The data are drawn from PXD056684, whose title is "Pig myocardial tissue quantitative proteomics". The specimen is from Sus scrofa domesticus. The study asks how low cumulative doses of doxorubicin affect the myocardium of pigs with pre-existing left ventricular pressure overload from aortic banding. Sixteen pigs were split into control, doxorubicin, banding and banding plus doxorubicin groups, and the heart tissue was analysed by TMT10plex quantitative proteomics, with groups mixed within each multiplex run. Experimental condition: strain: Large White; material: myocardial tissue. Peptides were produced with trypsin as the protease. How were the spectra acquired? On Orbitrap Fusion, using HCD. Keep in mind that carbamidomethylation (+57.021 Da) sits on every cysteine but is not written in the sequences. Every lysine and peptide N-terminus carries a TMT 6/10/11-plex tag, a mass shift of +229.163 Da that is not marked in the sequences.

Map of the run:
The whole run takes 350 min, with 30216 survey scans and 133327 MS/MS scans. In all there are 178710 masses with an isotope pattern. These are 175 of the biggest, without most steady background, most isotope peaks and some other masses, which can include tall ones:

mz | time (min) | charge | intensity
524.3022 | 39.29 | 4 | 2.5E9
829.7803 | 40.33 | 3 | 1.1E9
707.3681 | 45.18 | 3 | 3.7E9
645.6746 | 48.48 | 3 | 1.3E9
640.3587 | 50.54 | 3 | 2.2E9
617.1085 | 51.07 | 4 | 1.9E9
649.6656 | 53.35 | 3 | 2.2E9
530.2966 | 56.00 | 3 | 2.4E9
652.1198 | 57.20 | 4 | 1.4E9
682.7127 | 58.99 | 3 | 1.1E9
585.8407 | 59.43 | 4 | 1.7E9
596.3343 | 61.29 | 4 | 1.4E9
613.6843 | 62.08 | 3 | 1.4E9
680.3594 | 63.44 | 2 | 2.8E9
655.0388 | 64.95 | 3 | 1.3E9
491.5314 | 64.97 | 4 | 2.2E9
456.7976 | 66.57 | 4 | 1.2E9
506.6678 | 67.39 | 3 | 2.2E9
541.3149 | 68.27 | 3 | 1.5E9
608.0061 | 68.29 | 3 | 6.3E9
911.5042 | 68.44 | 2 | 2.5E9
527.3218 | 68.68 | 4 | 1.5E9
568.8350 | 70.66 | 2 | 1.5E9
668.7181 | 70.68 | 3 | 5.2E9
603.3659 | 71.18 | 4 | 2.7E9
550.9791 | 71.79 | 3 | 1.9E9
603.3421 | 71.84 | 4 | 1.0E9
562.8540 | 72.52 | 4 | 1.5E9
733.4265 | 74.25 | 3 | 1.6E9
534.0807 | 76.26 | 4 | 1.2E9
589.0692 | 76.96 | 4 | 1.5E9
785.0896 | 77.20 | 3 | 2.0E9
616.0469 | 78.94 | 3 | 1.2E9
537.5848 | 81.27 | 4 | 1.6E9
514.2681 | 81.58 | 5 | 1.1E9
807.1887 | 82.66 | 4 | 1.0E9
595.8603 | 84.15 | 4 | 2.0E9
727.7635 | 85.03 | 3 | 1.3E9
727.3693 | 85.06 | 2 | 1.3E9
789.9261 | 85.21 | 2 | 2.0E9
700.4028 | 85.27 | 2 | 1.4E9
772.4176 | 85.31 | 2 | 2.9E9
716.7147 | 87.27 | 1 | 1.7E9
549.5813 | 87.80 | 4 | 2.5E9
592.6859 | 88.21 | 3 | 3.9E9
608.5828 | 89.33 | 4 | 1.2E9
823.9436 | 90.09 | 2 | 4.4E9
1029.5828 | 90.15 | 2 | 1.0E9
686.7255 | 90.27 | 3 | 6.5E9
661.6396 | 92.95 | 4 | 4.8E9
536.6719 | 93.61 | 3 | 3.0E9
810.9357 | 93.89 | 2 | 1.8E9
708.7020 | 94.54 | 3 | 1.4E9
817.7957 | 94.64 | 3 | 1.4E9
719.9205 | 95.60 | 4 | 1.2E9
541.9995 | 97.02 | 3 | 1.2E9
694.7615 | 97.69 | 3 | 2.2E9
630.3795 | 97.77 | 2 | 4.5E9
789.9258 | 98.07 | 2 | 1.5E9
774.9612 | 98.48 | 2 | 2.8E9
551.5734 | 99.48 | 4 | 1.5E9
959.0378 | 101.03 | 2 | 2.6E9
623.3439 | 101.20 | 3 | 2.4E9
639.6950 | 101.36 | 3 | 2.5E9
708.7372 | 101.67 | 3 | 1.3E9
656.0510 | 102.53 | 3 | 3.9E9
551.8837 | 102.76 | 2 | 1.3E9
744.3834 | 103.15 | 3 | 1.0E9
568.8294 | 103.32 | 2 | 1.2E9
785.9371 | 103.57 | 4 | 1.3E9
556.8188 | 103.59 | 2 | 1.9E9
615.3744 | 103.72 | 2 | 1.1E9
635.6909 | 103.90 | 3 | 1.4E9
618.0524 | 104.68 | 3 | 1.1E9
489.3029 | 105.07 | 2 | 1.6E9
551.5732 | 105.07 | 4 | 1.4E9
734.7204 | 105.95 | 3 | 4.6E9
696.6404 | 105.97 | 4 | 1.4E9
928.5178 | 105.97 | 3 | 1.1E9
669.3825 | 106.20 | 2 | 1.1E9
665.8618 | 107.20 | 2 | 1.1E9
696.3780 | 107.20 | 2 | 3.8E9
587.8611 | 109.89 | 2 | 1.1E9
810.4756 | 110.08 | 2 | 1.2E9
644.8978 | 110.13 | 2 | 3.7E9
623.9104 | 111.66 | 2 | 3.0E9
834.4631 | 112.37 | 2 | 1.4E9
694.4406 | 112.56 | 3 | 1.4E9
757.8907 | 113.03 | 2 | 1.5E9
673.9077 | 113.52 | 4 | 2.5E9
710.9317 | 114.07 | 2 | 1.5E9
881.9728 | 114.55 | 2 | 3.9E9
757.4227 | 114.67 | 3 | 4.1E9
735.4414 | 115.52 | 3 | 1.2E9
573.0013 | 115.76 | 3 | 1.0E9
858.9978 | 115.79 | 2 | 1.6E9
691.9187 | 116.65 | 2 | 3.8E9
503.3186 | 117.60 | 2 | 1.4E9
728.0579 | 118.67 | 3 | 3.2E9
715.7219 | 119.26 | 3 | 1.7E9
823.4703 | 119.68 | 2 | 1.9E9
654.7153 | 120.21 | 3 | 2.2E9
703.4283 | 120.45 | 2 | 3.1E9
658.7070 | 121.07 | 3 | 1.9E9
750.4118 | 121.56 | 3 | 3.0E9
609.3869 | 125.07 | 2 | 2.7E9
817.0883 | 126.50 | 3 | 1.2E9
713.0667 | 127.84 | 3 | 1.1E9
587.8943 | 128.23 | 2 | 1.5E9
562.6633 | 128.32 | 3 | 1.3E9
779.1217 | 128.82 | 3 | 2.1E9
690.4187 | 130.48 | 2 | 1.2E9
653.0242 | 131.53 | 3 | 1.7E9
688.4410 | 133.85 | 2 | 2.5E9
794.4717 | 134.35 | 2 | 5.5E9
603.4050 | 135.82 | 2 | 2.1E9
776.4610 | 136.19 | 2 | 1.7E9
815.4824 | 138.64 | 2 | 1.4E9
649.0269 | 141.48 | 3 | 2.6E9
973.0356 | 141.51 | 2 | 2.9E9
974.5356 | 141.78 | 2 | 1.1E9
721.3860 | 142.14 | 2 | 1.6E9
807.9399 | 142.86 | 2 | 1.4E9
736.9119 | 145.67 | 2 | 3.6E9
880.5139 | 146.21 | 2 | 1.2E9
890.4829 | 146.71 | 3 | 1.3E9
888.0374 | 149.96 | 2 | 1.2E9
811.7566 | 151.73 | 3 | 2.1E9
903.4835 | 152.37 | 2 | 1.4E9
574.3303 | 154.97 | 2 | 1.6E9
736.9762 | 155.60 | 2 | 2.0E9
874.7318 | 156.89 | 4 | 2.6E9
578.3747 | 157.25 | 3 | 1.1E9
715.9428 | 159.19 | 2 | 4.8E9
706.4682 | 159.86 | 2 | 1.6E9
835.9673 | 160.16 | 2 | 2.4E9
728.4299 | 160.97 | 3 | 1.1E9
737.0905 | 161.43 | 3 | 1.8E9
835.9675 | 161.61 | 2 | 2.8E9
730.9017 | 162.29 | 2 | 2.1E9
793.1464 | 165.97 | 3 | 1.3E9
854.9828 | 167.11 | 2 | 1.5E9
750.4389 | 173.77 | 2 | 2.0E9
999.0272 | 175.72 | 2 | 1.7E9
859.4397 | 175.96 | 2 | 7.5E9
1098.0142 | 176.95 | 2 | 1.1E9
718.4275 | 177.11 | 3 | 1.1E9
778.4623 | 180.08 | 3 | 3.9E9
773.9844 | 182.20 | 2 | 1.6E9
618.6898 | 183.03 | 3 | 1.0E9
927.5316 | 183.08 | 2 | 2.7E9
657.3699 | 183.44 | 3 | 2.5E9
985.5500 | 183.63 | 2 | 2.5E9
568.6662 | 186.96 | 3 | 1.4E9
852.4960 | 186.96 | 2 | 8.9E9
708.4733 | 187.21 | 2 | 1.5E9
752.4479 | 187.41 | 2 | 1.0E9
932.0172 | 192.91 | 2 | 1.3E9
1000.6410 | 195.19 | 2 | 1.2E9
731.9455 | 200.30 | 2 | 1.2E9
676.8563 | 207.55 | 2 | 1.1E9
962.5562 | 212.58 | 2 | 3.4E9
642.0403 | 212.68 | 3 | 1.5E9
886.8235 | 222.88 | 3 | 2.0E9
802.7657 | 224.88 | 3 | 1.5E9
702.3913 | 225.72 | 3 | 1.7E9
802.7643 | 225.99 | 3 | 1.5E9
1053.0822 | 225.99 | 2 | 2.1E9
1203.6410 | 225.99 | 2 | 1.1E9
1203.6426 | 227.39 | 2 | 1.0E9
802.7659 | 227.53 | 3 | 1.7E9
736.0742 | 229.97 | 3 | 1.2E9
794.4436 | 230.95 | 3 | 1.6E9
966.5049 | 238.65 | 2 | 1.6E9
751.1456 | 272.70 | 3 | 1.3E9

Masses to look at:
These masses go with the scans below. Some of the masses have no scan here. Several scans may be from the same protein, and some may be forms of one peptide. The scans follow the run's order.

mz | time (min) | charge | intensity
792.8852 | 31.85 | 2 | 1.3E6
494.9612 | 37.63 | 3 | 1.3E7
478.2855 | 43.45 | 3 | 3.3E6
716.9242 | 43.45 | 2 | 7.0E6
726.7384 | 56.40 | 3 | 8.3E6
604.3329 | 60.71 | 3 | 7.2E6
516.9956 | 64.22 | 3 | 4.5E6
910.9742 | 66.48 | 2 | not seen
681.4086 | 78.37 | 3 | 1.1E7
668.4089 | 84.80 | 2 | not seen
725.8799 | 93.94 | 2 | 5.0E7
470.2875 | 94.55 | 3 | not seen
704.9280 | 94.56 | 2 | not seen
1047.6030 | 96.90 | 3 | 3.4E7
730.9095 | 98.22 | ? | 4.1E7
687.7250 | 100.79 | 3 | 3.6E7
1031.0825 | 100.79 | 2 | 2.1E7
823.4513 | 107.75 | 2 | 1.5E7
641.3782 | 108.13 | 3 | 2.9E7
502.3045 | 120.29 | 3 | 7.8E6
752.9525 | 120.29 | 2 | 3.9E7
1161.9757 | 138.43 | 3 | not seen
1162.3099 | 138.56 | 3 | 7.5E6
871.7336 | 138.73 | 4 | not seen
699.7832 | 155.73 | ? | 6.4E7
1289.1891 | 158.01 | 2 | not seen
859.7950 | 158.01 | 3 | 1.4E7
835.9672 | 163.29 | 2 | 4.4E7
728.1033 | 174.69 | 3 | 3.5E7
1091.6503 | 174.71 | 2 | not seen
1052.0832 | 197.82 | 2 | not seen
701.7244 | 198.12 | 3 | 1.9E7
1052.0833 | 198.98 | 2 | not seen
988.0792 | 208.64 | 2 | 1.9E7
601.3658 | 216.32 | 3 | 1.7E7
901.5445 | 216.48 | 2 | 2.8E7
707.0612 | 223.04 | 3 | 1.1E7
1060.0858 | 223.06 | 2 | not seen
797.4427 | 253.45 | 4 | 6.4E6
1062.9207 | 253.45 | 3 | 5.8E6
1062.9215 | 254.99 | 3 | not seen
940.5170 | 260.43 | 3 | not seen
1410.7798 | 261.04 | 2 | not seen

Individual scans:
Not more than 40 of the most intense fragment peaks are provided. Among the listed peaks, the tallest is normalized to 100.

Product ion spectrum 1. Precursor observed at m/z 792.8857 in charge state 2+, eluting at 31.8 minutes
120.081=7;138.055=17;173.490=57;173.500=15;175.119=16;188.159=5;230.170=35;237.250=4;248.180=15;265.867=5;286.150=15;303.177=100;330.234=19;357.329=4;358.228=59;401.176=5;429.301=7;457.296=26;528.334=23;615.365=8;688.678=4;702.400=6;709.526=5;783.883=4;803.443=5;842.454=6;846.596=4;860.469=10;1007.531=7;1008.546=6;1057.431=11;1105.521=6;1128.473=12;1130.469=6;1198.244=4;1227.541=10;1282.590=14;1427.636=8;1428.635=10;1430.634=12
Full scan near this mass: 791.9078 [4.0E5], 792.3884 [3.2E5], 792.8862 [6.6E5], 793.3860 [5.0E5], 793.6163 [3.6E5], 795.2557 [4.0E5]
Assigned peaks:
175.119: y1
303.177: y2
1057.431: y9
1128.473: y10
1227.541: y11
358.228: b1
457.296: b2
528.334: b3
615.365: b4
702.400: b5
803.443: b6
860.469: b7
1007.531: b8
1282.590: b10
286.150: y2-NH3
401.176: y3-NH3
842.454: b7-H2O
330.234: a1
429.301: a2
783.883: precursor-H2O^2+
120.081: immonium F
230.170: whole tag
Peptide: QVASSTGFCDQR
Assignment confidence: 99%
Other possibilities: nothing close
Source protein: Dystrophin (DMD, Q5GN48)

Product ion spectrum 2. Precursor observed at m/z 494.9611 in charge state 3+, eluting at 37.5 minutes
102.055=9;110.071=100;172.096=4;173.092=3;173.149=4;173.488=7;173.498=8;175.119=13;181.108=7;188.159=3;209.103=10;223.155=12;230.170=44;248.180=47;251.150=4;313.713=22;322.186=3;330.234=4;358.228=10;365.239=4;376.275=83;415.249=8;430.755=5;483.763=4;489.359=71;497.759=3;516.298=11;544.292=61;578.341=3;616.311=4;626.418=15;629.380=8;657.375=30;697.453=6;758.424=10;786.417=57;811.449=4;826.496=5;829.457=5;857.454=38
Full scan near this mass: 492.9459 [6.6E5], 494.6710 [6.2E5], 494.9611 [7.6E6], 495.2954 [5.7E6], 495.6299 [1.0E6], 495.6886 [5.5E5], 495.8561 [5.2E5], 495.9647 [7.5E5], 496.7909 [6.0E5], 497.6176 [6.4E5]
Assigned peaks:
376.275: y1
489.359: y2
626.418: y3
313.713: y3^2+
697.453: y4
826.496: y5
358.228: b1
415.249: b2
544.292: b3
657.375: b4
786.417: b5
857.454: b6
497.759: b7^2+
330.234: a1
516.298: a3
629.380: a4
758.424: a5
829.457: a6
181.108: int. AH-CO
209.103: int. AH
223.155: int. HI-CO
251.150: int. HI
322.186: int. AHI
102.055: immonium E
110.071: immonium H
230.170: whole tag
Peptide: QGEIEAHIK
Assignment confidence: 99%
Other possibilities: nothing close
Source protein: Dystrophin (DMD, Q5GN48)

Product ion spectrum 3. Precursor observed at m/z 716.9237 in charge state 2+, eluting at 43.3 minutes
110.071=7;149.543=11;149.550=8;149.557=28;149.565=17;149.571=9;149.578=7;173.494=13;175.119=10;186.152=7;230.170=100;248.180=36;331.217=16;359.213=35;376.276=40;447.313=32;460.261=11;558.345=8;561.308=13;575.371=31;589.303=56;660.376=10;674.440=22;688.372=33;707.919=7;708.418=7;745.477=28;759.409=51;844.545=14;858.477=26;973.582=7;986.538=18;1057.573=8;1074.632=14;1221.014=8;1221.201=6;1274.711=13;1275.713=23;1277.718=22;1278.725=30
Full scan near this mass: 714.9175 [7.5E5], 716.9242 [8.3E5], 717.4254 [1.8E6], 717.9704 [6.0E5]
Assigned peaks:
376.276: y1
447.313: y2
575.371: y3
674.440: y4
745.477: y5
844.545: y6
973.582: y7
1074.632: y8
359.213: b1
460.261: b2
589.303: b3
688.372: b4
759.409: b5
858.477: b6
986.538: b7
1057.573: b8
558.345: y3-NH3
331.217: a1
561.308: a3
660.376: a4
707.919: precursor-H2O^2+
708.418: precursor-NH3^2+
230.170: whole tag
Peptide: ETEVAVQAK
Assignment confidence: 99%
Other possibilities: nothing close
Source protein: Dystrophin (DMD, Q5GN48)

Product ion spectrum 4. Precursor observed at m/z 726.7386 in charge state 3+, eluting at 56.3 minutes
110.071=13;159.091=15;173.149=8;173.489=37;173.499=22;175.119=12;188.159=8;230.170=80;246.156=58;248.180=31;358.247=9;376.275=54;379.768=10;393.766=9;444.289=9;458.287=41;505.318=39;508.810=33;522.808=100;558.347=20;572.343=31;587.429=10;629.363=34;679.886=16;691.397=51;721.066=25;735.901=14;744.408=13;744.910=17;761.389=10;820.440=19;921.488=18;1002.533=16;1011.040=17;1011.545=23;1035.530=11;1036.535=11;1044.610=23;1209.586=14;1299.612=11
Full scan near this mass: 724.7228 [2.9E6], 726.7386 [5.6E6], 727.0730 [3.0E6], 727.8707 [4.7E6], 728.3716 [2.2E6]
Assigned peaks:
376.275: y1
505.318: y2
691.397: y3
820.440: y4
921.488: y5
1035.530: y6
587.429: b1
358.247: b2^2+
393.766: b3^2+
458.287: b4^2+
1044.610: b5
522.808: b5^2+
572.343: b6^2+
629.363: b7^2+
679.886: b8^2+
744.408: b9^2+
735.901: b9-NH3^2+
721.066: precursor-NH3^3+
159.091: immonium W
230.170: whole tag
744.910: b9^2+ M+1
1036.535: y6 M+1
Peptide: KQAEEVNTEWEK
Assignment confidence: 99%
Other possibilities: nothing close
Source protein: Dystrophin (DMD, Q5GN48)

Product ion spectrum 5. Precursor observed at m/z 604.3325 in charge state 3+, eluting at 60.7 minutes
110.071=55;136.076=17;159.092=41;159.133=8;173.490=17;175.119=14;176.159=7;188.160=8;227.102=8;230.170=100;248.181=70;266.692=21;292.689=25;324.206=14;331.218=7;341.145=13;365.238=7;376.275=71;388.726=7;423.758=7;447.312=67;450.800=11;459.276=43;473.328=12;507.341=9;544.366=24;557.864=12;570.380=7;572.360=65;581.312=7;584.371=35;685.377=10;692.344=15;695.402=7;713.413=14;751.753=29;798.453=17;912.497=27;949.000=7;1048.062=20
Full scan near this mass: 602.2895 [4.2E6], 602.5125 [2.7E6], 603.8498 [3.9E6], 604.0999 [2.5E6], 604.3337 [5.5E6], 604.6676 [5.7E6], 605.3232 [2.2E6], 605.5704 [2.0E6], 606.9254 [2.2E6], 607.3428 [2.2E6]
Assigned peaks:
376.275: y1
447.312: y2
584.371: y3
292.689: y3^2+
713.413: y4
331.218: b1
459.276: b2
572.360: b3
798.453: b5
912.497: b6
695.402: y4-H2O
544.366: a3
227.102: int. PE
341.145: int. PEN
110.071: immonium H
159.092: immonium W
230.170: whole tag
Peptide: TQIPENWEHAK
Assignment confidence: 99%
Other possibilities: nothing close
Source protein: Dystrophin (DMD, Q5GN48)

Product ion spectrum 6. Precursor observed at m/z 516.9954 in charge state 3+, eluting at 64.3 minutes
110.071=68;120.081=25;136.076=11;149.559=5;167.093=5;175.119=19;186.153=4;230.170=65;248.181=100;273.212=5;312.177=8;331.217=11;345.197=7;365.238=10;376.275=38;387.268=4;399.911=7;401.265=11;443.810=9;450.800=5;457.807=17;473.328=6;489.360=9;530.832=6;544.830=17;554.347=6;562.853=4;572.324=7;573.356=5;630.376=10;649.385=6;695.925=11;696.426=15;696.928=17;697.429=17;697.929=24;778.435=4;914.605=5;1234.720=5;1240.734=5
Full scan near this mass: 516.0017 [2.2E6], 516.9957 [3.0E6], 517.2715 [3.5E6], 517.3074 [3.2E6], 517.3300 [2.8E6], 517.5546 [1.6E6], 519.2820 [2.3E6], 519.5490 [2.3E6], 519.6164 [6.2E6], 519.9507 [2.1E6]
Assigned peaks:
376.275: y1
649.385: y3
778.435: y4
450.800: b4^2+
273.212: a1
230.170: whole tag
Peptide: AKLESWK
Assignment confidence: 90%
Other possibilities: nothing close
Source protein: Dystrophin (DMD, Q5GN48)

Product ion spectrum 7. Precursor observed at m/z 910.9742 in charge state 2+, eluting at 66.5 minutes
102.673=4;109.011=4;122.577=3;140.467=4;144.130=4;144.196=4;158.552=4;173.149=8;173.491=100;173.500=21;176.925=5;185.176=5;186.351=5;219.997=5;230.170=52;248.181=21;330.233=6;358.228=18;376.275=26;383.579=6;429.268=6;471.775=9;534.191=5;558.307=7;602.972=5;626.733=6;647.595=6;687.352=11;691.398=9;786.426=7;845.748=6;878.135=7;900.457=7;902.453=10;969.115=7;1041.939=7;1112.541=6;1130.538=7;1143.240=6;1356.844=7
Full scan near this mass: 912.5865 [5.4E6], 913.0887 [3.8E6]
Against scan 4, the neutral mass is about 357.26 Da lighter. Recurring here: scan 4's y1 and y3. Moved by the same mass: scan 4's b5 to 687.352 (b4 here).
Assigned peaks:
376.275: y1
691.398: y3
358.228: b1
429.268: b2
558.307: b3
687.352: b4
786.426: b5
900.457: b6
1130.538: b8
1112.541: b8-H2O
330.233: a1
902.453: precursor-NH3^2+
230.170: whole tag
Peptide: QAEEVNTEWEK
Assignment confidence: 99%
Other possibilities: nothing close
Source protein: Dystrophin (DMD, Q5GN48)

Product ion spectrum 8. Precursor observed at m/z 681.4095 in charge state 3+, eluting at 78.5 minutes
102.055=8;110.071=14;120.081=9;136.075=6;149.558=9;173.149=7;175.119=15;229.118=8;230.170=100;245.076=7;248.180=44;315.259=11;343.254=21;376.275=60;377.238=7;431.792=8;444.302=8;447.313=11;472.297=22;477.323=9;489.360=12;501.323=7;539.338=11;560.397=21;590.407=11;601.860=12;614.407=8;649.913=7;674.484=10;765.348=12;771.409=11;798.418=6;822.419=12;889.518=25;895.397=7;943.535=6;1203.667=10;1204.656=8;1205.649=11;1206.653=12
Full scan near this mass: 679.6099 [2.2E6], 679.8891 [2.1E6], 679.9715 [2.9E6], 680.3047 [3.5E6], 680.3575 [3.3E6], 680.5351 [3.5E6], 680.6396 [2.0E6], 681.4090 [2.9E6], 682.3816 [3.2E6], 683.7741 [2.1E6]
Assigned peaks:
376.275: y1
431.792: y3^2+
601.860: y6^2+
343.254: b1
501.323: b3
614.407: b4
315.259: a1
102.055: immonium E
230.170: whole tag
Peptide: LASLPEPQDEKK
Assignment confidence: 99%
Other possibilities: nothing close
Source protein: Dystrophin (DMD, Q5GN48)

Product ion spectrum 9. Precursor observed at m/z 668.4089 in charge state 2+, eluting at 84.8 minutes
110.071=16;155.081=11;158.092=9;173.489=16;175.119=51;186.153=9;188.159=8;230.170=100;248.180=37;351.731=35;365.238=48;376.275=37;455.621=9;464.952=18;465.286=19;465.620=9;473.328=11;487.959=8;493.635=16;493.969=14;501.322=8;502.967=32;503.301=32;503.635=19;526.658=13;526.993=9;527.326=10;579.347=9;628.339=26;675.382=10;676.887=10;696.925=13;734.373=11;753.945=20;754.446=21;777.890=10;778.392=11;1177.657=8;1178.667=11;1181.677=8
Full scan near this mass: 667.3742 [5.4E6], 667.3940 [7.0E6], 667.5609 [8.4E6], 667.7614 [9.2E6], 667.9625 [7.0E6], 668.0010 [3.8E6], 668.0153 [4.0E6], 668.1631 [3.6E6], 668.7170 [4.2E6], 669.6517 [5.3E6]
Assigned peaks:
376.275: y1
503.301: y7^2+
501.322: b3
473.328: a3
230.170: whole tag
Peptide: TGIVSLCK
Assignment confidence: 90%
Other possibilities: nothing close
Source protein: Dystrophin (DMD, Q5GN48)

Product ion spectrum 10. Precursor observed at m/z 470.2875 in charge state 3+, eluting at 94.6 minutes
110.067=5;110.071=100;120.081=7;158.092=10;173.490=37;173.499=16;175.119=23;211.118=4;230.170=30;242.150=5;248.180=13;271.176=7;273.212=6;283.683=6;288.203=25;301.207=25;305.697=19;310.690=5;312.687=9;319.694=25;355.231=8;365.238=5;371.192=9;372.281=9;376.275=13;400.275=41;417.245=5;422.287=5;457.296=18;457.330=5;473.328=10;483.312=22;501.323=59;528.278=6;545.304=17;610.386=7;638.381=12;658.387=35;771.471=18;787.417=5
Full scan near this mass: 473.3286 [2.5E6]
Assigned peaks:
175.119: y1
288.203: y2
417.245: y3
545.304: y4
658.387: y5
771.471: y6
301.207: b1
400.275: b2
501.323: b3
638.381: b4
319.694: b4^2+
158.092: y1-NH3
271.176: y2-NH3
528.278: y4-NH3
483.312: b3-H2O
310.690: b4-H2O^2+
273.212: a1
372.281: a2
473.328: a3
610.386: a4
242.150: int. LQ
355.231: int. LLQ
371.192: int. LQE
110.071: immonium H
230.170: whole tag
Peptide: AVTHLLQELR
Assignment confidence: 99%
Other possibilities: nothing close
Source protein: Dystrophin (DMD, Q5GN48)

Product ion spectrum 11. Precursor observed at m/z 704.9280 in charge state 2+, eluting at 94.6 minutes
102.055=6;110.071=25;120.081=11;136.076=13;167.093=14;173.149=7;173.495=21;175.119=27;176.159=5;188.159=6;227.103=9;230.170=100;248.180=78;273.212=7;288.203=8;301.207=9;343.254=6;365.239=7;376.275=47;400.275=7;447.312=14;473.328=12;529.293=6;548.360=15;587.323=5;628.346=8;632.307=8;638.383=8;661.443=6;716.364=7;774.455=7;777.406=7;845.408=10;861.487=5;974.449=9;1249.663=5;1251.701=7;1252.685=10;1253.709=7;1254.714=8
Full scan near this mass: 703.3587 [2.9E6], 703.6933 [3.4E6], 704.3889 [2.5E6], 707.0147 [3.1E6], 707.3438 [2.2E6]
The same neutral mass as scan 10, in a different charge state and at about the same time. The peaks in common include scan 10's b1, b2, b4, y1 and y2.
Assigned peaks:
175.119: y1
288.203: y2
301.207: b1
400.275: b2
638.383: b4
273.212: a1
473.328: a3
102.055: immonium E
110.071: immonium H
230.170: whole tag
Peptide: AVTHLLQELR
Assignment confidence: 99%
Other possibilities: nothing close
Source protein: Dystrophin (DMD, Q5GN48)

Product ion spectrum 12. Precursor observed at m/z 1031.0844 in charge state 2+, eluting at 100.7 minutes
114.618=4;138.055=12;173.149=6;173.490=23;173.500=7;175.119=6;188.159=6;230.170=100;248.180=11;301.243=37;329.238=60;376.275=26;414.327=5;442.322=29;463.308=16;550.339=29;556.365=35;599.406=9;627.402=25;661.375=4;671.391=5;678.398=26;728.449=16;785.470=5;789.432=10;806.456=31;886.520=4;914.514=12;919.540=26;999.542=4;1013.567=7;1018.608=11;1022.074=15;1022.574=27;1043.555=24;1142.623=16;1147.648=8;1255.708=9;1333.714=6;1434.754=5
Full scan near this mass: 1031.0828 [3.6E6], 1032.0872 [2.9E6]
Assigned peaks:
376.275: y1
463.308: y2
550.339: y3
678.398: y4
806.456: y5
919.540: y6
1018.608: y7
1147.648: y8
1333.714: y10
1434.754: y11
329.238: b1
442.322: b2
556.365: b3
627.402: b4
728.449: b5
785.470: b6
914.514: b7
1043.555: b8
1142.623: b9
1255.708: b10
661.375: y4-NH3
789.432: y5-NH3
301.243: a1
414.327: a2
599.406: a4
886.520: a7
1022.074: precursor-H2O^2+
1022.574: precursor-NH3^2+
230.170: whole tag
Peptide: VLNATGEEVIQQSSK
Assignment confidence: 99%
Other possibilities: nothing close
Source protein: Dystrophin (DMD, Q5GN48)

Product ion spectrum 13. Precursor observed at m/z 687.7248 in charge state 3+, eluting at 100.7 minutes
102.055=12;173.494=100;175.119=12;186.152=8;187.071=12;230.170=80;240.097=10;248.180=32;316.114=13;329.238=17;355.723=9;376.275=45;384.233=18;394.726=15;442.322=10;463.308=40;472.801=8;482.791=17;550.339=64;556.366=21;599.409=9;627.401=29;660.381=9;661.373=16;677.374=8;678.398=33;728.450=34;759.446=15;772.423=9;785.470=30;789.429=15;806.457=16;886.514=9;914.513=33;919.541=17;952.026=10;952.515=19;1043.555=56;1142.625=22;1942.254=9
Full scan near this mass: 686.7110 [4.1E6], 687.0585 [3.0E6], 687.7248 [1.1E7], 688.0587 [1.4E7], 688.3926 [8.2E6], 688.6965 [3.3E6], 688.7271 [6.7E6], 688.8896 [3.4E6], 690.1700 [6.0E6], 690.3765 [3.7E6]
Same neutral mass as scan 12, in a different charge state and at about the same time. Shared peaks include that scan's b8, b9, y1, y2, y3, y4, y5 and y6.
Assigned peaks:
376.275: y1
463.308: y2
550.339: y3
678.398: y4
806.457: y5
919.541: y6
329.238: b1
442.322: b2
556.366: b3
627.401: b4
728.450: b5
785.470: b6
914.513: b7
1043.555: b8
1142.625: b9
660.381: y4-H2O
661.373: y4-NH3
789.429: y5-NH3
394.726: y5-H2O^2+
599.409: a4
886.514: a7
187.071: int. GE
316.114: int. GEE
102.055: immonium E
230.170: whole tag
Peptide: VLNATGEEVIQQSSK
Assignment confidence: 99%
Other possibilities: nothing close
Source protein: Dystrophin (DMD, Q5GN48)

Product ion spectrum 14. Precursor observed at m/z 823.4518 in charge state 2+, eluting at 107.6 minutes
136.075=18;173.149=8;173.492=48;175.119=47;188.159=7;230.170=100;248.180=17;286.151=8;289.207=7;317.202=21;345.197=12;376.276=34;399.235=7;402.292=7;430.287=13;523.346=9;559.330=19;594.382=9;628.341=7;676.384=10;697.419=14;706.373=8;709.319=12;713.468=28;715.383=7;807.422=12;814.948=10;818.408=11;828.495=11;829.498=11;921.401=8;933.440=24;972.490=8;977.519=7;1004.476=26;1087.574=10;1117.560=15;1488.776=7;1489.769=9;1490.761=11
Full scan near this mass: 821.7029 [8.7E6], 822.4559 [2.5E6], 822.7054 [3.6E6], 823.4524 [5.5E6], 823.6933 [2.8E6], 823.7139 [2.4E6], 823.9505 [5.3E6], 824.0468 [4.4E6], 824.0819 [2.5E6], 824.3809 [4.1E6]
Assigned peaks:
175.119: y1
713.468: y6
828.495: y7
1087.574: y10
317.202: b1
430.287: b2
559.330: b3
818.408: b6
933.440: b7
1004.476: b8
1117.560: b9
286.151: y2-NH3
399.235: y3-NH3
289.207: a1
402.292: a2
230.170: whole tag
829.498: y7 M+1
Peptide: SLEGSDDAILLQR
Assignment confidence: 99%
Other possibilities: nothing close
Source protein: Dystrophin (DMD, Q5GN48)

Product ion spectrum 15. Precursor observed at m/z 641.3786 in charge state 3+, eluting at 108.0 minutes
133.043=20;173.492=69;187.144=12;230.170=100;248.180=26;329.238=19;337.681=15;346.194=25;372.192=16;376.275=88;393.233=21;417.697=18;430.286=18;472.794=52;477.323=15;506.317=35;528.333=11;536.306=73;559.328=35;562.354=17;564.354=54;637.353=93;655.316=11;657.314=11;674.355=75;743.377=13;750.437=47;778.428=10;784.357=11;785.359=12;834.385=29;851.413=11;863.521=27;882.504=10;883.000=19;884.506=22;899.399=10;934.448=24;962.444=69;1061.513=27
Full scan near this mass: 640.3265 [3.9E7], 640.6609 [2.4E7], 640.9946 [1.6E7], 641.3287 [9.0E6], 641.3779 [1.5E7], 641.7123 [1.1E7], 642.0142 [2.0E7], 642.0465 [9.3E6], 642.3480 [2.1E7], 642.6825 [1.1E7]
Assigned peaks:
376.275: y1
562.354: y2
778.428: y4
472.794: b4^2+
230.170: whole tag
Peptide: KLEDLSSEWK
Assignment confidence: 90%
Other possibilities: nothing close
Source protein: Dystrophin (DMD, Q5GN48)
Probable second peptide in the scan: VTEDCQVLLTCK, 3+, precursor 642.01. Ions: b2 430.286, y2 536.306, b3 559.328, y3 637.353, b4 674.355, y4 750.437, b5 834.385, y5 863.521, b6 962.444, b7 1061.513

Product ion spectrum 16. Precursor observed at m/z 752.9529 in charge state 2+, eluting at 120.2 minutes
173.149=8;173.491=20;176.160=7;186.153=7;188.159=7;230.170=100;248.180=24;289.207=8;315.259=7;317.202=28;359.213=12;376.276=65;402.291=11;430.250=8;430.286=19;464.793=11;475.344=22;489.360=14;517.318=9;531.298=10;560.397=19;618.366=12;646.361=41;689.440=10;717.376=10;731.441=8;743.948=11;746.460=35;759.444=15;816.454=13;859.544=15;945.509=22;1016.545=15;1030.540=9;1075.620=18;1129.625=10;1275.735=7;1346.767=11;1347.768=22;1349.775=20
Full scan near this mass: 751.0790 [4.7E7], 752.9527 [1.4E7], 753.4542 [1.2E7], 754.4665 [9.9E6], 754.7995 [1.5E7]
Assigned peaks:
376.276: y1
489.360: y2
560.397: y3
689.440: y4
746.460: y5
859.544: y6
1075.620: y8
317.202: b1
430.286: b2
517.318: b3
646.361: b4
759.444: b5
945.509: b7
1016.545: b8
1129.625: b9
289.207: a1
402.291: a2
618.366: a4
743.948: precursor-H2O^2+
230.170: whole tag
Peptide: SISEIGEALK
Assignment confidence: 99%
Other possibilities: nothing close
Source protein: Dystrophin (DMD, Q5GN48)

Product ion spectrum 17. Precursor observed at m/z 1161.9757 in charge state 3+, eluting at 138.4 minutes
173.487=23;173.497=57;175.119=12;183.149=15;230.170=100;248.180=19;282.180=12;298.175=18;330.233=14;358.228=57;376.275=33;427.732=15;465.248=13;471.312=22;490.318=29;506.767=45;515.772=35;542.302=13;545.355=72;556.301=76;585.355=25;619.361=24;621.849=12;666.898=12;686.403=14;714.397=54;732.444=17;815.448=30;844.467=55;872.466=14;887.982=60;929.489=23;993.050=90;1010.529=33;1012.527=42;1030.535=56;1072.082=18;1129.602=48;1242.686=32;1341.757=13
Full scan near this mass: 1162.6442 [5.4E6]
Assigned peaks:
376.275: y1
490.318: y2
619.361: y3
732.444: y4
545.355: y5^2+
666.898: y7^2+
844.467: y10^2+
887.982: y11^2+
993.050: y13^2+
1072.082: y15^2+
358.228: b1
471.312: b2
585.355: b3
714.397: b4
815.448: b5
872.466: b6
929.489: b7
1030.535: b8
1129.602: b9
1242.686: b10
1341.757: b11
1012.527: b8-H2O
330.233: a1
686.403: a4
282.180: int. API
298.175: int. PIS
230.170: whole tag
Peptide: QLNETGGTVLVSAPISPEEQDKIENK
Assignment confidence: 99%
Other possibilities: nothing close
Source protein: Dystrophin (DMD, Q5GN48)

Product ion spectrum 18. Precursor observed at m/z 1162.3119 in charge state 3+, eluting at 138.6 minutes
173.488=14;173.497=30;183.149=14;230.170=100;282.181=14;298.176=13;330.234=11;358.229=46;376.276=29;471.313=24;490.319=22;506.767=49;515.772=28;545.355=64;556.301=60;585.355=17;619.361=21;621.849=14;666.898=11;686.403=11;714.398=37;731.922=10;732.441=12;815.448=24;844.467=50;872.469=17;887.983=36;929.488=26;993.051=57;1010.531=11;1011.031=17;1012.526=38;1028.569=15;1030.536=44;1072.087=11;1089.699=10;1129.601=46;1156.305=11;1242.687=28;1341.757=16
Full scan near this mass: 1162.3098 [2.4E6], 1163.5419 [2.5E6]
Assigned peaks:
376.276: y1
490.319: y2
619.361: y3
732.441: y4
1089.699: y5
545.355: y5^2+
666.898: y7^2+
844.467: y10^2+
887.983: y11^2+
993.051: y13^2+
1028.569: y14^2+
1072.087: y15^2+
358.229: b1
471.313: b2
585.355: b3
714.398: b4
815.448: b5
872.469: b6
929.488: b7
1030.536: b8
1129.601: b9
1242.687: b10
1341.757: b11
1012.526: b8-H2O
330.234: a1
686.403: a4
1156.305: precursor-NH3^3+
282.181: int. API
298.176: int. PIS
230.170: whole tag
Peptide: QLNETGGTVLVSAPISPEEQDKIENK as its M+1 isotope
Assignment confidence: 99%
Other possibilities: nothing close
Source protein: Dystrophin (DMD, Q5GN48)

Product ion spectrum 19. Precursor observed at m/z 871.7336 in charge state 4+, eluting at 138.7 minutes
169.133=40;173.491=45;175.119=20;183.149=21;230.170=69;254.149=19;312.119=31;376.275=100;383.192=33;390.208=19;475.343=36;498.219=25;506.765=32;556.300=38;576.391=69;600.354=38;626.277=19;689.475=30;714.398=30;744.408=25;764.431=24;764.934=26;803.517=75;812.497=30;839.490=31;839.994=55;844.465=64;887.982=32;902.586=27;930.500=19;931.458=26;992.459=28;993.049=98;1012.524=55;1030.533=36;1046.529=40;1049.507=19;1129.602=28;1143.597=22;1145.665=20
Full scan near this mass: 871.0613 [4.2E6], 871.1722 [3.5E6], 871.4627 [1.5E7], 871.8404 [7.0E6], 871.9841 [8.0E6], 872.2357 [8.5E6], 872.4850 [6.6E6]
Same neutral mass as scan 17, in a different charge state and at about the same time. Shared peaks include scan 17's b4, b8, b9, y1, y10^2+, y11^2+ and y13^2+.
Assigned peaks:
376.275: y1
844.465: y10^2+
887.982: y11^2+
993.049: y13^2+
714.398: b4
1030.533: b8
1129.602: b9
1012.524: b8-H2O
230.170: whole tag
Peptide: QLNETGGTVLVSAPISPEEQDKIENK
Assignment confidence: 90%
Other possibilities: nothing close
Source protein: Dystrophin (DMD, Q5GN48)

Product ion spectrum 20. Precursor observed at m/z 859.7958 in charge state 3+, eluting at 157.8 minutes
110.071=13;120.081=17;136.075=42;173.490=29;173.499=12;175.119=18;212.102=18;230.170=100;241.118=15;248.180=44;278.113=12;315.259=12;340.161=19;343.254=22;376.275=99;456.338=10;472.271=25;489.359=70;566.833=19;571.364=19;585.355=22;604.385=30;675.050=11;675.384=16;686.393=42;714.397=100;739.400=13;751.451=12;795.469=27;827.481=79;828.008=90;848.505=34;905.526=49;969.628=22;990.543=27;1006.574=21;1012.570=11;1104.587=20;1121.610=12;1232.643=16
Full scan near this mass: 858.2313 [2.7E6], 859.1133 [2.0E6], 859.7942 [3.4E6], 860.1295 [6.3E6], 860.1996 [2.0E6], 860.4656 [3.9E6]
Assigned peaks:
376.275: y1
489.359: y2
604.385: y3
751.451: y4
848.505: y5
905.526: y6
1006.574: y7
472.271: b2
585.355: b3
714.397: b4
827.481: b5
990.543: b6
1104.587: b7
1232.643: b8
212.102: int. PN
278.113: int. YN
340.161: int. NQP
120.081: immonium F
136.075: immonium Y
230.170: whole tag
Peptide: NQLEIYNQPNQTGPFDIK
Assignment confidence: 99%
Other possibilities: nothing close
Source protein: Dystrophin (DMD, Q5GN48)

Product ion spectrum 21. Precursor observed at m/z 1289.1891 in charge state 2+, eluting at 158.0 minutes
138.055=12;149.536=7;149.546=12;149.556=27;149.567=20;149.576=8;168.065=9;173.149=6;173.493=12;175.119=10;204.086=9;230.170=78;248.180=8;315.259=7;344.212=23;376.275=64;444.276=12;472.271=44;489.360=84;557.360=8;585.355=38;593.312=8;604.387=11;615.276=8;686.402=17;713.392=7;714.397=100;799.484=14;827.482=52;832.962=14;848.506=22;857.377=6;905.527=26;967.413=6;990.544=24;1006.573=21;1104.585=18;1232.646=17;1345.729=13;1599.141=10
The same neutral mass as scan 20, in a different charge state and at about the same time. Shared peaks include that scan's b7, b8, y1, y2, y3, y5, y6 and y7.
Assigned peaks:
376.275: y1
489.360: y2
604.387: y3
848.506: y5
905.527: y6
1006.573: y7
1345.729: y10
344.212: b1
472.271: b2
585.355: b3
714.397: b4
827.482: b5
990.544: b6
1104.585: b7
1232.646: b8
444.276: a2
557.360: a3
686.402: a4
799.484: a5
230.170: whole tag
Peptide: NQLEIYNQPNQTGPFDIK
Assignment confidence: 99%
Other possibilities: nothing close
Source protein: Dystrophin (DMD, Q5GN48)

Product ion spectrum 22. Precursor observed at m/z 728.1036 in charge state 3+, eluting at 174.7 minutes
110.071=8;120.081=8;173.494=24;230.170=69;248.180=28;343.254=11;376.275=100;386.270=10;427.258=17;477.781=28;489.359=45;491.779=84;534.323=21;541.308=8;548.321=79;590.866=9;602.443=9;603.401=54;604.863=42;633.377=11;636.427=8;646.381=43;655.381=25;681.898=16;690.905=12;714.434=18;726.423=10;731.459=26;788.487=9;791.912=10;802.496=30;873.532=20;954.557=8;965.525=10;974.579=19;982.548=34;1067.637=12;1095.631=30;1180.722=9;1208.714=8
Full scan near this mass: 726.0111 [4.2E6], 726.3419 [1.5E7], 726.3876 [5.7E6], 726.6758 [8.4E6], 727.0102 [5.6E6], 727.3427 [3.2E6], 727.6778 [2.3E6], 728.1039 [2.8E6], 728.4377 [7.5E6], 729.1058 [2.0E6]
Assigned peaks:
376.275: y1
489.359: y2
603.401: y3
731.459: y4
802.496: y5
873.532: y6
974.579: y7
386.270: b1
427.258: b5^2+
982.548: b6
491.779: b6^2+
1095.631: b7
548.321: b7^2+
1208.714: b8
604.863: b8^2+
655.381: b9^2+
690.905: b10^2+
726.423: b11^2+
714.434: y4-NH3
965.525: b6-NH3
646.381: b9-H2O^2+
681.898: b10-H2O^2+
954.557: a6
1067.637: a7
1180.722: a8
230.170: whole tag
Peptide: RPQLEELITAAQNLK
Assignment confidence: 99%
Other possibilities: nothing close
Source protein: Dystrophin (DMD, Q5GN48)

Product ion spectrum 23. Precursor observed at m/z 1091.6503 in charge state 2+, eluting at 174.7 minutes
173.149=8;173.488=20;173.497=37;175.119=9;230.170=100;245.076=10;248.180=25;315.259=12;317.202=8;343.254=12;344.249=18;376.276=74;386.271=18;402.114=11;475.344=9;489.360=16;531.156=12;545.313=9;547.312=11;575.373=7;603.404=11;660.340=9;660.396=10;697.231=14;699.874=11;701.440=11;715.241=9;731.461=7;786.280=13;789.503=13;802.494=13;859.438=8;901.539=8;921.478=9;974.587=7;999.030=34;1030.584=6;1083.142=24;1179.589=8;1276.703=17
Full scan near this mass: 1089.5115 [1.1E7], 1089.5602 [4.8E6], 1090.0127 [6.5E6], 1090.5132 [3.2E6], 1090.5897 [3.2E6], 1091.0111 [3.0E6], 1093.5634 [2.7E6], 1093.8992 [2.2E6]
The same neutral mass as scan 22, in a different charge state and at about the same time. The peaks in common include that scan's b1, y1, y2, y3, y4, y5 and y7.
Assigned peaks:
376.276: y1
489.360: y2
603.404: y3
731.461: y4
802.494: y5
974.587: y7
386.271: b1
1083.142: precursor-NH3^2+
230.170: whole tag
Peptide: RPQLEELITAAQNLK
Assignment confidence: 99%
Other possibilities: nothing close
Source protein: Dystrophin (DMD, Q5GN48)

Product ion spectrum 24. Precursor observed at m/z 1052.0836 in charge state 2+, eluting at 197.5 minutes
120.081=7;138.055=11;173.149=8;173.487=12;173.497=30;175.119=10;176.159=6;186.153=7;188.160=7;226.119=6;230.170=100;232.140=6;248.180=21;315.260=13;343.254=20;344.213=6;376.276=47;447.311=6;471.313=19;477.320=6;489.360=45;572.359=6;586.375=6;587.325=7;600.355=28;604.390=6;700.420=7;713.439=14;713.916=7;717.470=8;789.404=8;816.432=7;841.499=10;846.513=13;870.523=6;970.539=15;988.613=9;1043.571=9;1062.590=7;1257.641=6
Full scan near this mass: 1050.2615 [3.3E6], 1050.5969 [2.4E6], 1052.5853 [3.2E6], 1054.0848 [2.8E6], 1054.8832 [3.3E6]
Assigned peaks:
376.276: y1
489.360: y2
604.390: y3
717.470: y4
846.513: y5
1062.590: y7
343.254: b1
471.313: b2
600.355: b3
713.439: b4
841.499: b5
970.539: b6
586.375: y3-H2O
315.260: a1
572.359: a3
1043.571: precursor-NH3^2+
230.170: whole tag
Peptide: LQELQEATDELDLK
Assignment confidence: 99%
Other possibilities: nothing close
Source protein: Dystrophin (DMD, Q5GN48)

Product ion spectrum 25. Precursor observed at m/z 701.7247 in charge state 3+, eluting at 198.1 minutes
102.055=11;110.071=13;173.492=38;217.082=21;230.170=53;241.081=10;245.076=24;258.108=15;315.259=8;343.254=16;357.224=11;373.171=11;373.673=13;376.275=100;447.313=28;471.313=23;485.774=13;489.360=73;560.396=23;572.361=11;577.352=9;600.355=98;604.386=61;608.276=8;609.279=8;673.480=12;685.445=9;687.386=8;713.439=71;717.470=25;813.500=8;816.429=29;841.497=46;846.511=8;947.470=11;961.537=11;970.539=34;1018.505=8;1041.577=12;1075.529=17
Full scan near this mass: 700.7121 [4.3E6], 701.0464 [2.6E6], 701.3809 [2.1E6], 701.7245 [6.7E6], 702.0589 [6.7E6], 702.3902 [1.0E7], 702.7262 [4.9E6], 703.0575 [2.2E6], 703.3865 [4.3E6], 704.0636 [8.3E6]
The same neutral mass as scan 24, in a different charge state. The peaks in common include that scan's b4, b5, b6, y1, y2, y3, y4 and y5.
Assigned peaks:
376.275: y1
489.360: y2
604.386: y3
717.470: y4
846.511: y5
961.537: y6
343.254: b1
471.313: b2
600.355: b3
713.439: b4
841.497: b5
970.539: b6
1041.577: b7
315.259: a1
572.361: a3
685.445: a4
813.500: a5
217.082: int. TD
245.076: int. DE
258.108: int. QE
102.055: immonium E
230.170: whole tag
Peptide: LQELQEATDELDLK
Assignment confidence: 99%
Other possibilities: nothing close
Source protein: Dystrophin (DMD, Q5GN48)

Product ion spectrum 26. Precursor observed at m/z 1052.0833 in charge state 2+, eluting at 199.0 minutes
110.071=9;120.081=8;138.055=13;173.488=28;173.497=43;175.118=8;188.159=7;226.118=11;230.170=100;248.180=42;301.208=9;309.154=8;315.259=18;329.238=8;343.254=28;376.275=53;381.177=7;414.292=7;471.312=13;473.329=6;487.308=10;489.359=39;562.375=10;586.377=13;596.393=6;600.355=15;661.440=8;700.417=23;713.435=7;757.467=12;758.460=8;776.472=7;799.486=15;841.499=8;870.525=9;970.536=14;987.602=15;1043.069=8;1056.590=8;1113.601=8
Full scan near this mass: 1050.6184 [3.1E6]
Same neutral mass as scan 25, in a different charge state. Shared peaks include that scan's b1, b2, b3, b4, b5, b6, y1 and y2.
Assigned peaks:
376.275: y1
489.359: y2
343.254: b1
471.312: b2
600.355: b3
713.435: b4
841.499: b5
970.536: b6
586.377: y3-H2O
315.259: a1
1043.069: precursor-H2O^2+
230.170: whole tag
Peptide: LQELQEATDELDLK
Assignment confidence: 99%
Other possibilities: nothing close
Source protein: Dystrophin (DMD, Q5GN48)

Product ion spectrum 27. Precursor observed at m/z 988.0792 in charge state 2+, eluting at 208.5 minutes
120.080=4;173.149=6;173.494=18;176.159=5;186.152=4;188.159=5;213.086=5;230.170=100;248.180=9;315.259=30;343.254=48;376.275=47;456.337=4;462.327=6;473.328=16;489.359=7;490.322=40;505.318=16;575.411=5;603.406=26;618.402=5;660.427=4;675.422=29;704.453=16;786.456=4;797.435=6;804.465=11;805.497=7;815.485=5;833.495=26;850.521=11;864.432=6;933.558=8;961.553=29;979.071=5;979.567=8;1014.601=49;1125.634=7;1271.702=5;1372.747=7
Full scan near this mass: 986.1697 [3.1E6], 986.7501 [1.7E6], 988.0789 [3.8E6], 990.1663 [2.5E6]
Assigned peaks:
376.275: y1
505.318: y2
618.402: y3
675.422: y4
804.465: y5
1014.601: y7
1271.702: y9
1372.747: y10
343.254: b1
490.322: b2
603.406: b3
704.453: b4
833.495: b5
961.553: b6
786.456: y5-H2O
1125.634: y8-NH3
815.485: b5-H2O
315.259: a1
462.327: a2
575.411: a3
805.497: a5
933.558: a6
979.071: precursor-H2O^2+
979.567: precursor-NH3^2+
120.080: immonium F
230.170: whole tag
Peptide: IFLTEQPLEGLEK
Assignment confidence: 99%
Other possibilities: nothing close
Source protein: Dystrophin (DMD, Q5GN48)

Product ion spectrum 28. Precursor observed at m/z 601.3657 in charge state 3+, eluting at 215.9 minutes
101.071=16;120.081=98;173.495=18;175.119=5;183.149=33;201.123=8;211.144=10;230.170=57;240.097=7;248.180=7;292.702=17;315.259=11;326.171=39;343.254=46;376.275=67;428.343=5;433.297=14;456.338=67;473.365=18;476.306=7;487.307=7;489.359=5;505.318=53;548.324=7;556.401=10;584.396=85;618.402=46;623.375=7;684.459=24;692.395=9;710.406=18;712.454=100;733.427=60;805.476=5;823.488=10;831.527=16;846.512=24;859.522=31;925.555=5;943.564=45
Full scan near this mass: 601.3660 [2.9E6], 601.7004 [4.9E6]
Assigned peaks:
376.275: y1
505.318: y2
618.402: y3
733.427: y4
846.512: y5
943.564: y6
343.254: b1
456.338: b2
584.396: b3
712.454: b4
859.522: b5
487.307: y2-H2O
925.555: y6-H2O
315.259: a1
428.343: a2
556.401: a3
684.459: a4
831.527: a5
183.149: int. PL-CO
211.144: int. PL
326.171: int. PLD
101.071: immonium Q
120.081: immonium F
230.170: whole tag
Peptide: LLQQFPLDLEK
Assignment confidence: 99%
Other possibilities: nothing close
Source protein: Dystrophin (DMD, Q5GN48)

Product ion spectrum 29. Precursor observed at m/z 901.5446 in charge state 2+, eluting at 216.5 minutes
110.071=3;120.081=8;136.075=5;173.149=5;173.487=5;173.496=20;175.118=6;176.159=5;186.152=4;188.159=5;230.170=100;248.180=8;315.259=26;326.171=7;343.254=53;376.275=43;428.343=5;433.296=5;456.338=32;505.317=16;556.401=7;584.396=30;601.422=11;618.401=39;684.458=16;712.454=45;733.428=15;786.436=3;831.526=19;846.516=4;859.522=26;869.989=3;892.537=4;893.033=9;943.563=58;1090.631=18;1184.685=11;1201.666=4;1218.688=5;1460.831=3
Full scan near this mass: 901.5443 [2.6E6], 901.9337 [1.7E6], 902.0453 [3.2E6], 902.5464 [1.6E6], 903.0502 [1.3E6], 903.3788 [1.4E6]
The same neutral mass as scan 28, in a different charge state. Shared peaks include that scan's b4, b5, y1, y2, y3, y4, y5 and y6.
Assigned peaks:
376.275: y1
505.317: y2
618.401: y3
733.428: y4
846.516: y5
943.563: y6
1090.631: y7
1218.688: y8
343.254: b1
456.338: b2
584.396: b3
712.454: b4
859.522: b5
1184.685: b8
1201.666: y8-NH3
315.259: a1
428.343: a2
556.401: a3
684.458: a4
831.526: a5
892.537: precursor-H2O^2+
893.033: precursor-NH3^2+
326.171: int. PLD
120.081: immonium F
230.170: whole tag
Peptide: LLQQFPLDLEK
Assignment confidence: 99%
Other possibilities: nothing close
Source protein: Dystrophin (DMD, Q5GN48)

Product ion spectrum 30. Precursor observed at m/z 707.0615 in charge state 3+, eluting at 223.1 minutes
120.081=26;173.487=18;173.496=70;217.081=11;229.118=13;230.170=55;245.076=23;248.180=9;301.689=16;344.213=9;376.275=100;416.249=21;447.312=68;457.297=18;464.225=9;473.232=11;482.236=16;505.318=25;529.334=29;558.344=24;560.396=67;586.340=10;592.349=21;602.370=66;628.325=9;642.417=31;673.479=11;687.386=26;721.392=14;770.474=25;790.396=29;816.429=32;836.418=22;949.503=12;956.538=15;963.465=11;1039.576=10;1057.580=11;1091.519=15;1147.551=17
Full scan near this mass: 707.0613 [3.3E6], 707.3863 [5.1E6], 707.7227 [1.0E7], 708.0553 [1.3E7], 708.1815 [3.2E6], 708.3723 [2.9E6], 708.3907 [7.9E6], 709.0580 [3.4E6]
Assigned peaks:
376.275: y1
505.318: y2
592.349: y3
721.392: y4
836.418: y5
949.503: y6
416.249: b1
529.334: b2
642.417: b3
770.474: b4
956.538: b6
1057.580: b7
1039.576: b7-H2O
230.170: whole tag
Peptide: WIIQADTLLDESEK
Assignment confidence: 99%
Other possibilities: nothing close
Source protein: Dystrophin (DMD, Q5GN48)
Probable second peptide in the scan: NLTEEM[Oxidation]AGLDEIIAK, 3+, precursor 707.72. Ions: y2 447.312, b2 457.297, b3 558.344, y3 560.396, y4 673.479, b4 687.386, b5 816.429, b6 963.465, b8 1091.519

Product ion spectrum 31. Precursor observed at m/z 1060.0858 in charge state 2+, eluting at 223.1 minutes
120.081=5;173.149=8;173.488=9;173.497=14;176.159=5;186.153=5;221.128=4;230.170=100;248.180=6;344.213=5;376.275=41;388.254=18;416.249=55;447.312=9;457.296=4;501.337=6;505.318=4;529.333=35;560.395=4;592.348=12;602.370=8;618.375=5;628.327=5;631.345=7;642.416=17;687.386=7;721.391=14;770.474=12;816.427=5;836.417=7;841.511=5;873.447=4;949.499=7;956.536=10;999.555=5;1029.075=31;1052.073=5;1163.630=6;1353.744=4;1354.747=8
The same neutral mass as scan 30, in a different charge state and at about the same time. Shared peaks include scan 30's b4, b6, y1, y2, y3, y4, y5 and y6.
Assigned peaks:
376.275: y1
505.318: y2
592.348: y3
721.391: y4
836.417: y5
949.499: y6
1163.630: y8
416.249: b1
529.333: b2
642.416: b3
770.474: b4
841.511: b5
956.536: b6
388.254: a1
501.337: a2
230.170: whole tag
Peptide: WIIQADTLLDESEK
Assignment confidence: 99%
Other possibilities: nothing close
Source protein: Dystrophin (DMD, Q5GN48)

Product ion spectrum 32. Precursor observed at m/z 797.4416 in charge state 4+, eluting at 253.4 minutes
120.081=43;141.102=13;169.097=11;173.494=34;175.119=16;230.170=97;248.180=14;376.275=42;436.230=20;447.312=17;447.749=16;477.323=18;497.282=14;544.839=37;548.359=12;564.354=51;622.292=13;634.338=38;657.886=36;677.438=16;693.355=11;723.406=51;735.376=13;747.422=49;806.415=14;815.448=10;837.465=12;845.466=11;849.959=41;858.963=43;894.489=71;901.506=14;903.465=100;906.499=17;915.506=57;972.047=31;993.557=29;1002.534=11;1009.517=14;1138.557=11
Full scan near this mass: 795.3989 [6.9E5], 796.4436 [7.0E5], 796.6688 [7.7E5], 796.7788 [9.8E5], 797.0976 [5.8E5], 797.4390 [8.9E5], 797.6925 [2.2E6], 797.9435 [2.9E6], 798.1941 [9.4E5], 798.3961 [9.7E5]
Assigned peaks:
175.119: y1
436.230: y3
622.292: y5
735.376: y6
806.415: y7
903.465: y8
1002.534: y9
544.839: b6^2+
657.886: b8^2+
723.406: b9^2+
815.448: b11^2+
858.963: b12^2+
915.506: b13^2+
972.047: b14^2+
849.959: b12-H2O^2+
906.499: b13-H2O^2+
141.102: int. PA-CO
169.097: int. PA
120.081: immonium F
230.170: whole tag
Peptide: ETAISKPEMPSSLLLEVPALADFNR
Assignment confidence: 99%
Other possibilities: nothing close
Source protein: Dystrophin (DMD, Q5GN48)

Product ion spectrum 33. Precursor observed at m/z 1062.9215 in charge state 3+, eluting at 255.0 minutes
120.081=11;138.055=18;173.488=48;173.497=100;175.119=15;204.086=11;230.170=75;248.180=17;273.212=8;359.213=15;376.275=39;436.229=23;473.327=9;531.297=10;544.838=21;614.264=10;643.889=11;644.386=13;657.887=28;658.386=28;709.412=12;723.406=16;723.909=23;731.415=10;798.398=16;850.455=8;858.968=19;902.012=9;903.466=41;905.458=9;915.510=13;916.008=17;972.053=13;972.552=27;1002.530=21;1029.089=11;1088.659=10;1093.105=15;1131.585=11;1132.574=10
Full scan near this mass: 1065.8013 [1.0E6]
Same neutral mass as scan 32, at another charge, but 2 min later. Shared peaks include scan 32's b9^2+, b12^2+, b13^2+, b14^2+, y1, y3, y8 and y9.
Assigned peaks:
175.119: y1
436.229: y3
903.466: y8
1002.530: y9
1131.585: y10
359.213: b1
531.297: b3
644.386: b4
731.415: b5
1088.659: b6
544.838: b6^2+
657.887: b8^2+
723.406: b9^2+
858.968: b12^2+
915.510: b13^2+
972.053: b14^2+
1093.105: b16^2+
850.455: b12-NH3^2+
120.081: immonium F
230.170: whole tag
658.386: b8^2+ M+1
723.909: b9^2+ M+1
916.008: b13^2+ M+1
972.552: b14^2+ M+1
Peptide: ETAISKPEMPSSLLLEVPALADFNR
Assignment confidence: 99%
Other possibilities: nothing close
Source protein: Dystrophin (DMD, Q5GN48)

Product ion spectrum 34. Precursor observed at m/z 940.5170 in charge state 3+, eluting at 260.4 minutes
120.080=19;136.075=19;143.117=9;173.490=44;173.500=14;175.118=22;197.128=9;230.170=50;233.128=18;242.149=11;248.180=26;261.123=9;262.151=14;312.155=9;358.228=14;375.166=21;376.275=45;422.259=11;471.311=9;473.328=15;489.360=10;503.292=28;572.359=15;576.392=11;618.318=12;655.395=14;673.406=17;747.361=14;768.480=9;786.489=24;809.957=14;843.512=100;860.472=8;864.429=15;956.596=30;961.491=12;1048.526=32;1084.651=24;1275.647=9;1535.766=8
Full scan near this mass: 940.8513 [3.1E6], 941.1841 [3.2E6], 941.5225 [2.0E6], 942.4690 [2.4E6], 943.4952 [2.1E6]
Assigned peaks:
175.118: y1
503.292: y4
618.318: y5
747.361: y6
961.491: y8
1048.526: y9
1275.647: y11
1535.766: y13
358.228: b1
471.311: b2
572.359: b3
673.406: b4
786.489: b5
843.512: b6
956.596: b7
1084.651: b8
655.395: b4-H2O
768.480: b5-H2O
233.128: int. PY-CO
242.149: int. IQ
261.123: int. PY
375.166: int. PYN
136.075: immonium Y
230.170: whole tag
Peptide: QLTTLGIQLSPYNLSTLEDLNTR
Assignment confidence: 99%
Other possibilities: nothing close
Source protein: Dystrophin (DMD, Q5GN48)

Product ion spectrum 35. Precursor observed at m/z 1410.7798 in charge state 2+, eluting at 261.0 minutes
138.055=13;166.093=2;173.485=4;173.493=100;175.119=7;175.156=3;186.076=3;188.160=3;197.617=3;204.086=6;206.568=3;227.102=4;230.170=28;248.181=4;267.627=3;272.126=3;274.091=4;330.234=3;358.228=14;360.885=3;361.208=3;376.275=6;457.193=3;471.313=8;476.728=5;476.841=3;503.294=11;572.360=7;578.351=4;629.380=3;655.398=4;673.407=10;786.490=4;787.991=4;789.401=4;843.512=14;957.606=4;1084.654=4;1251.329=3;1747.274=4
Assigned peaks:
175.119: y1
503.294: y4
358.228: b1
471.313: b2
572.360: b3
673.407: b4
786.490: b5
843.512: b6
1084.654: b8
655.398: b4-H2O
330.234: a1
230.170: whole tag
Peptide: QLTTLGIQLSPYNLSTLEDLNTR as its M+1 isotope
Assignment confidence: 90%
Other possibilities: nothing close
Source protein: Dystrophin (DMD, Q5GN48)

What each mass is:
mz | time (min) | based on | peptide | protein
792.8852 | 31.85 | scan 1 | QVASSTGFCDQR | DMD
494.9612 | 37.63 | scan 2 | QGEIEAHIK | DMD
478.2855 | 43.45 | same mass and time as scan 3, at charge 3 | ETEVAVQAK | DMD
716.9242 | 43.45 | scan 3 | ETEVAVQAK | DMD
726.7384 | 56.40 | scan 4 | KQAEEVNTEWEK | DMD
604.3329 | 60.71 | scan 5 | TQIPENWEHAK | DMD
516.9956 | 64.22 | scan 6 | AKLESWK | DMD
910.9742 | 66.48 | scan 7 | QAEEVNTEWEK | DMD
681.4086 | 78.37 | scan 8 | LASLPEPQDEKK | DMD
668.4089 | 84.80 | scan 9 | TGIVSLCK | DMD
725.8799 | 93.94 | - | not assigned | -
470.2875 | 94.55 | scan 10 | AVTHLLQELR | DMD
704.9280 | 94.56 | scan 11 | AVTHLLQELR | DMD
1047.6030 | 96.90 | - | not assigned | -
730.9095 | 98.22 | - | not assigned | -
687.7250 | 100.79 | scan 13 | VLNATGEEVIQQSSK | DMD
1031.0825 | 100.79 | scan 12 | VLNATGEEVIQQSSK | DMD
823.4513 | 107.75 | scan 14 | SLEGSDDAILLQR | DMD
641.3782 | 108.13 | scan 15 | KLEDLSSEWK | DMD
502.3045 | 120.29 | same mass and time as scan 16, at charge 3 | SISEIGEALK | DMD
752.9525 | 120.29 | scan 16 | SISEIGEALK | DMD
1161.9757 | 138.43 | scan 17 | QLNETGGTVLVSAPISPEEQDKIENK | DMD
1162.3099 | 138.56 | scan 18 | QLNETGGTVLVSAPISPEEQDKIENK as its M+1 isotope | DMD
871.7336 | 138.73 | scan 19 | QLNETGGTVLVSAPISPEEQDKIENK | DMD
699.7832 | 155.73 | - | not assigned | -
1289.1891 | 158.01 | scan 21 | NQLEIYNQPNQTGPFDIK | DMD
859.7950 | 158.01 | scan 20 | NQLEIYNQPNQTGPFDIK | DMD
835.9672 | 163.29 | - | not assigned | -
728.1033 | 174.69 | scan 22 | RPQLEELITAAQNLK | DMD
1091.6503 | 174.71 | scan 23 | RPQLEELITAAQNLK | DMD
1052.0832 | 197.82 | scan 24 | LQELQEATDELDLK | DMD
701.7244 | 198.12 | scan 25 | LQELQEATDELDLK | DMD
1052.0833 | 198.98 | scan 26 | LQELQEATDELDLK | DMD
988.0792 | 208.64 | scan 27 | IFLTEQPLEGLEK | DMD
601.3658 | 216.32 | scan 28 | LLQQFPLDLEK | DMD
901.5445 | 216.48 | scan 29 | LLQQFPLDLEK | DMD
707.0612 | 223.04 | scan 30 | WIIQADTLLDESEK | DMD
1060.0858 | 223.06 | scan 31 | WIIQADTLLDESEK | DMD
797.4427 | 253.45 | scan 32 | ETAISKPEMPSSLLLEVPALADFNR | DMD
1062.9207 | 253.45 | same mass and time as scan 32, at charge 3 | ETAISKPEMPSSLLLEVPALADFNR | DMD
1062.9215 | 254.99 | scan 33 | ETAISKPEMPSSLLLEVPALADFNR | DMD
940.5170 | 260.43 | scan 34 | QLTTLGIQLSPYNLSTLEDLNTR | DMD
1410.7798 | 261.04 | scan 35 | QLTTLGIQLSPYNLSTLEDLNTR as its M+1 isotope | DMD

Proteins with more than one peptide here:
- Scans 1, 2, 3, 4, 5, 6, 7, 8, 9, 10, 11, 12, 13, 14, 15, 16, 17, 18, 19, 20, 21, 22, 23, 24, 25, 26, 27, 28, 29, 30, 31, 32, 33, 34 and 35: 23 peptides of Dystrophin (DMD, Q5GN48). These scans cover residues 1626-1635, 1690-1703, 1896-1907, 2126-2136, 2157-2171, 2265-2290, 2309-2317, 2338-2364, 2391-2410, 2442-2466, 2513-2527, 2590-2596, 2679-2689, 2754-2766, 2860-2872, 2895-2906, 2925-2938, 2990-3012, 3190-3197 and 3210-3221 of its 3674 residues.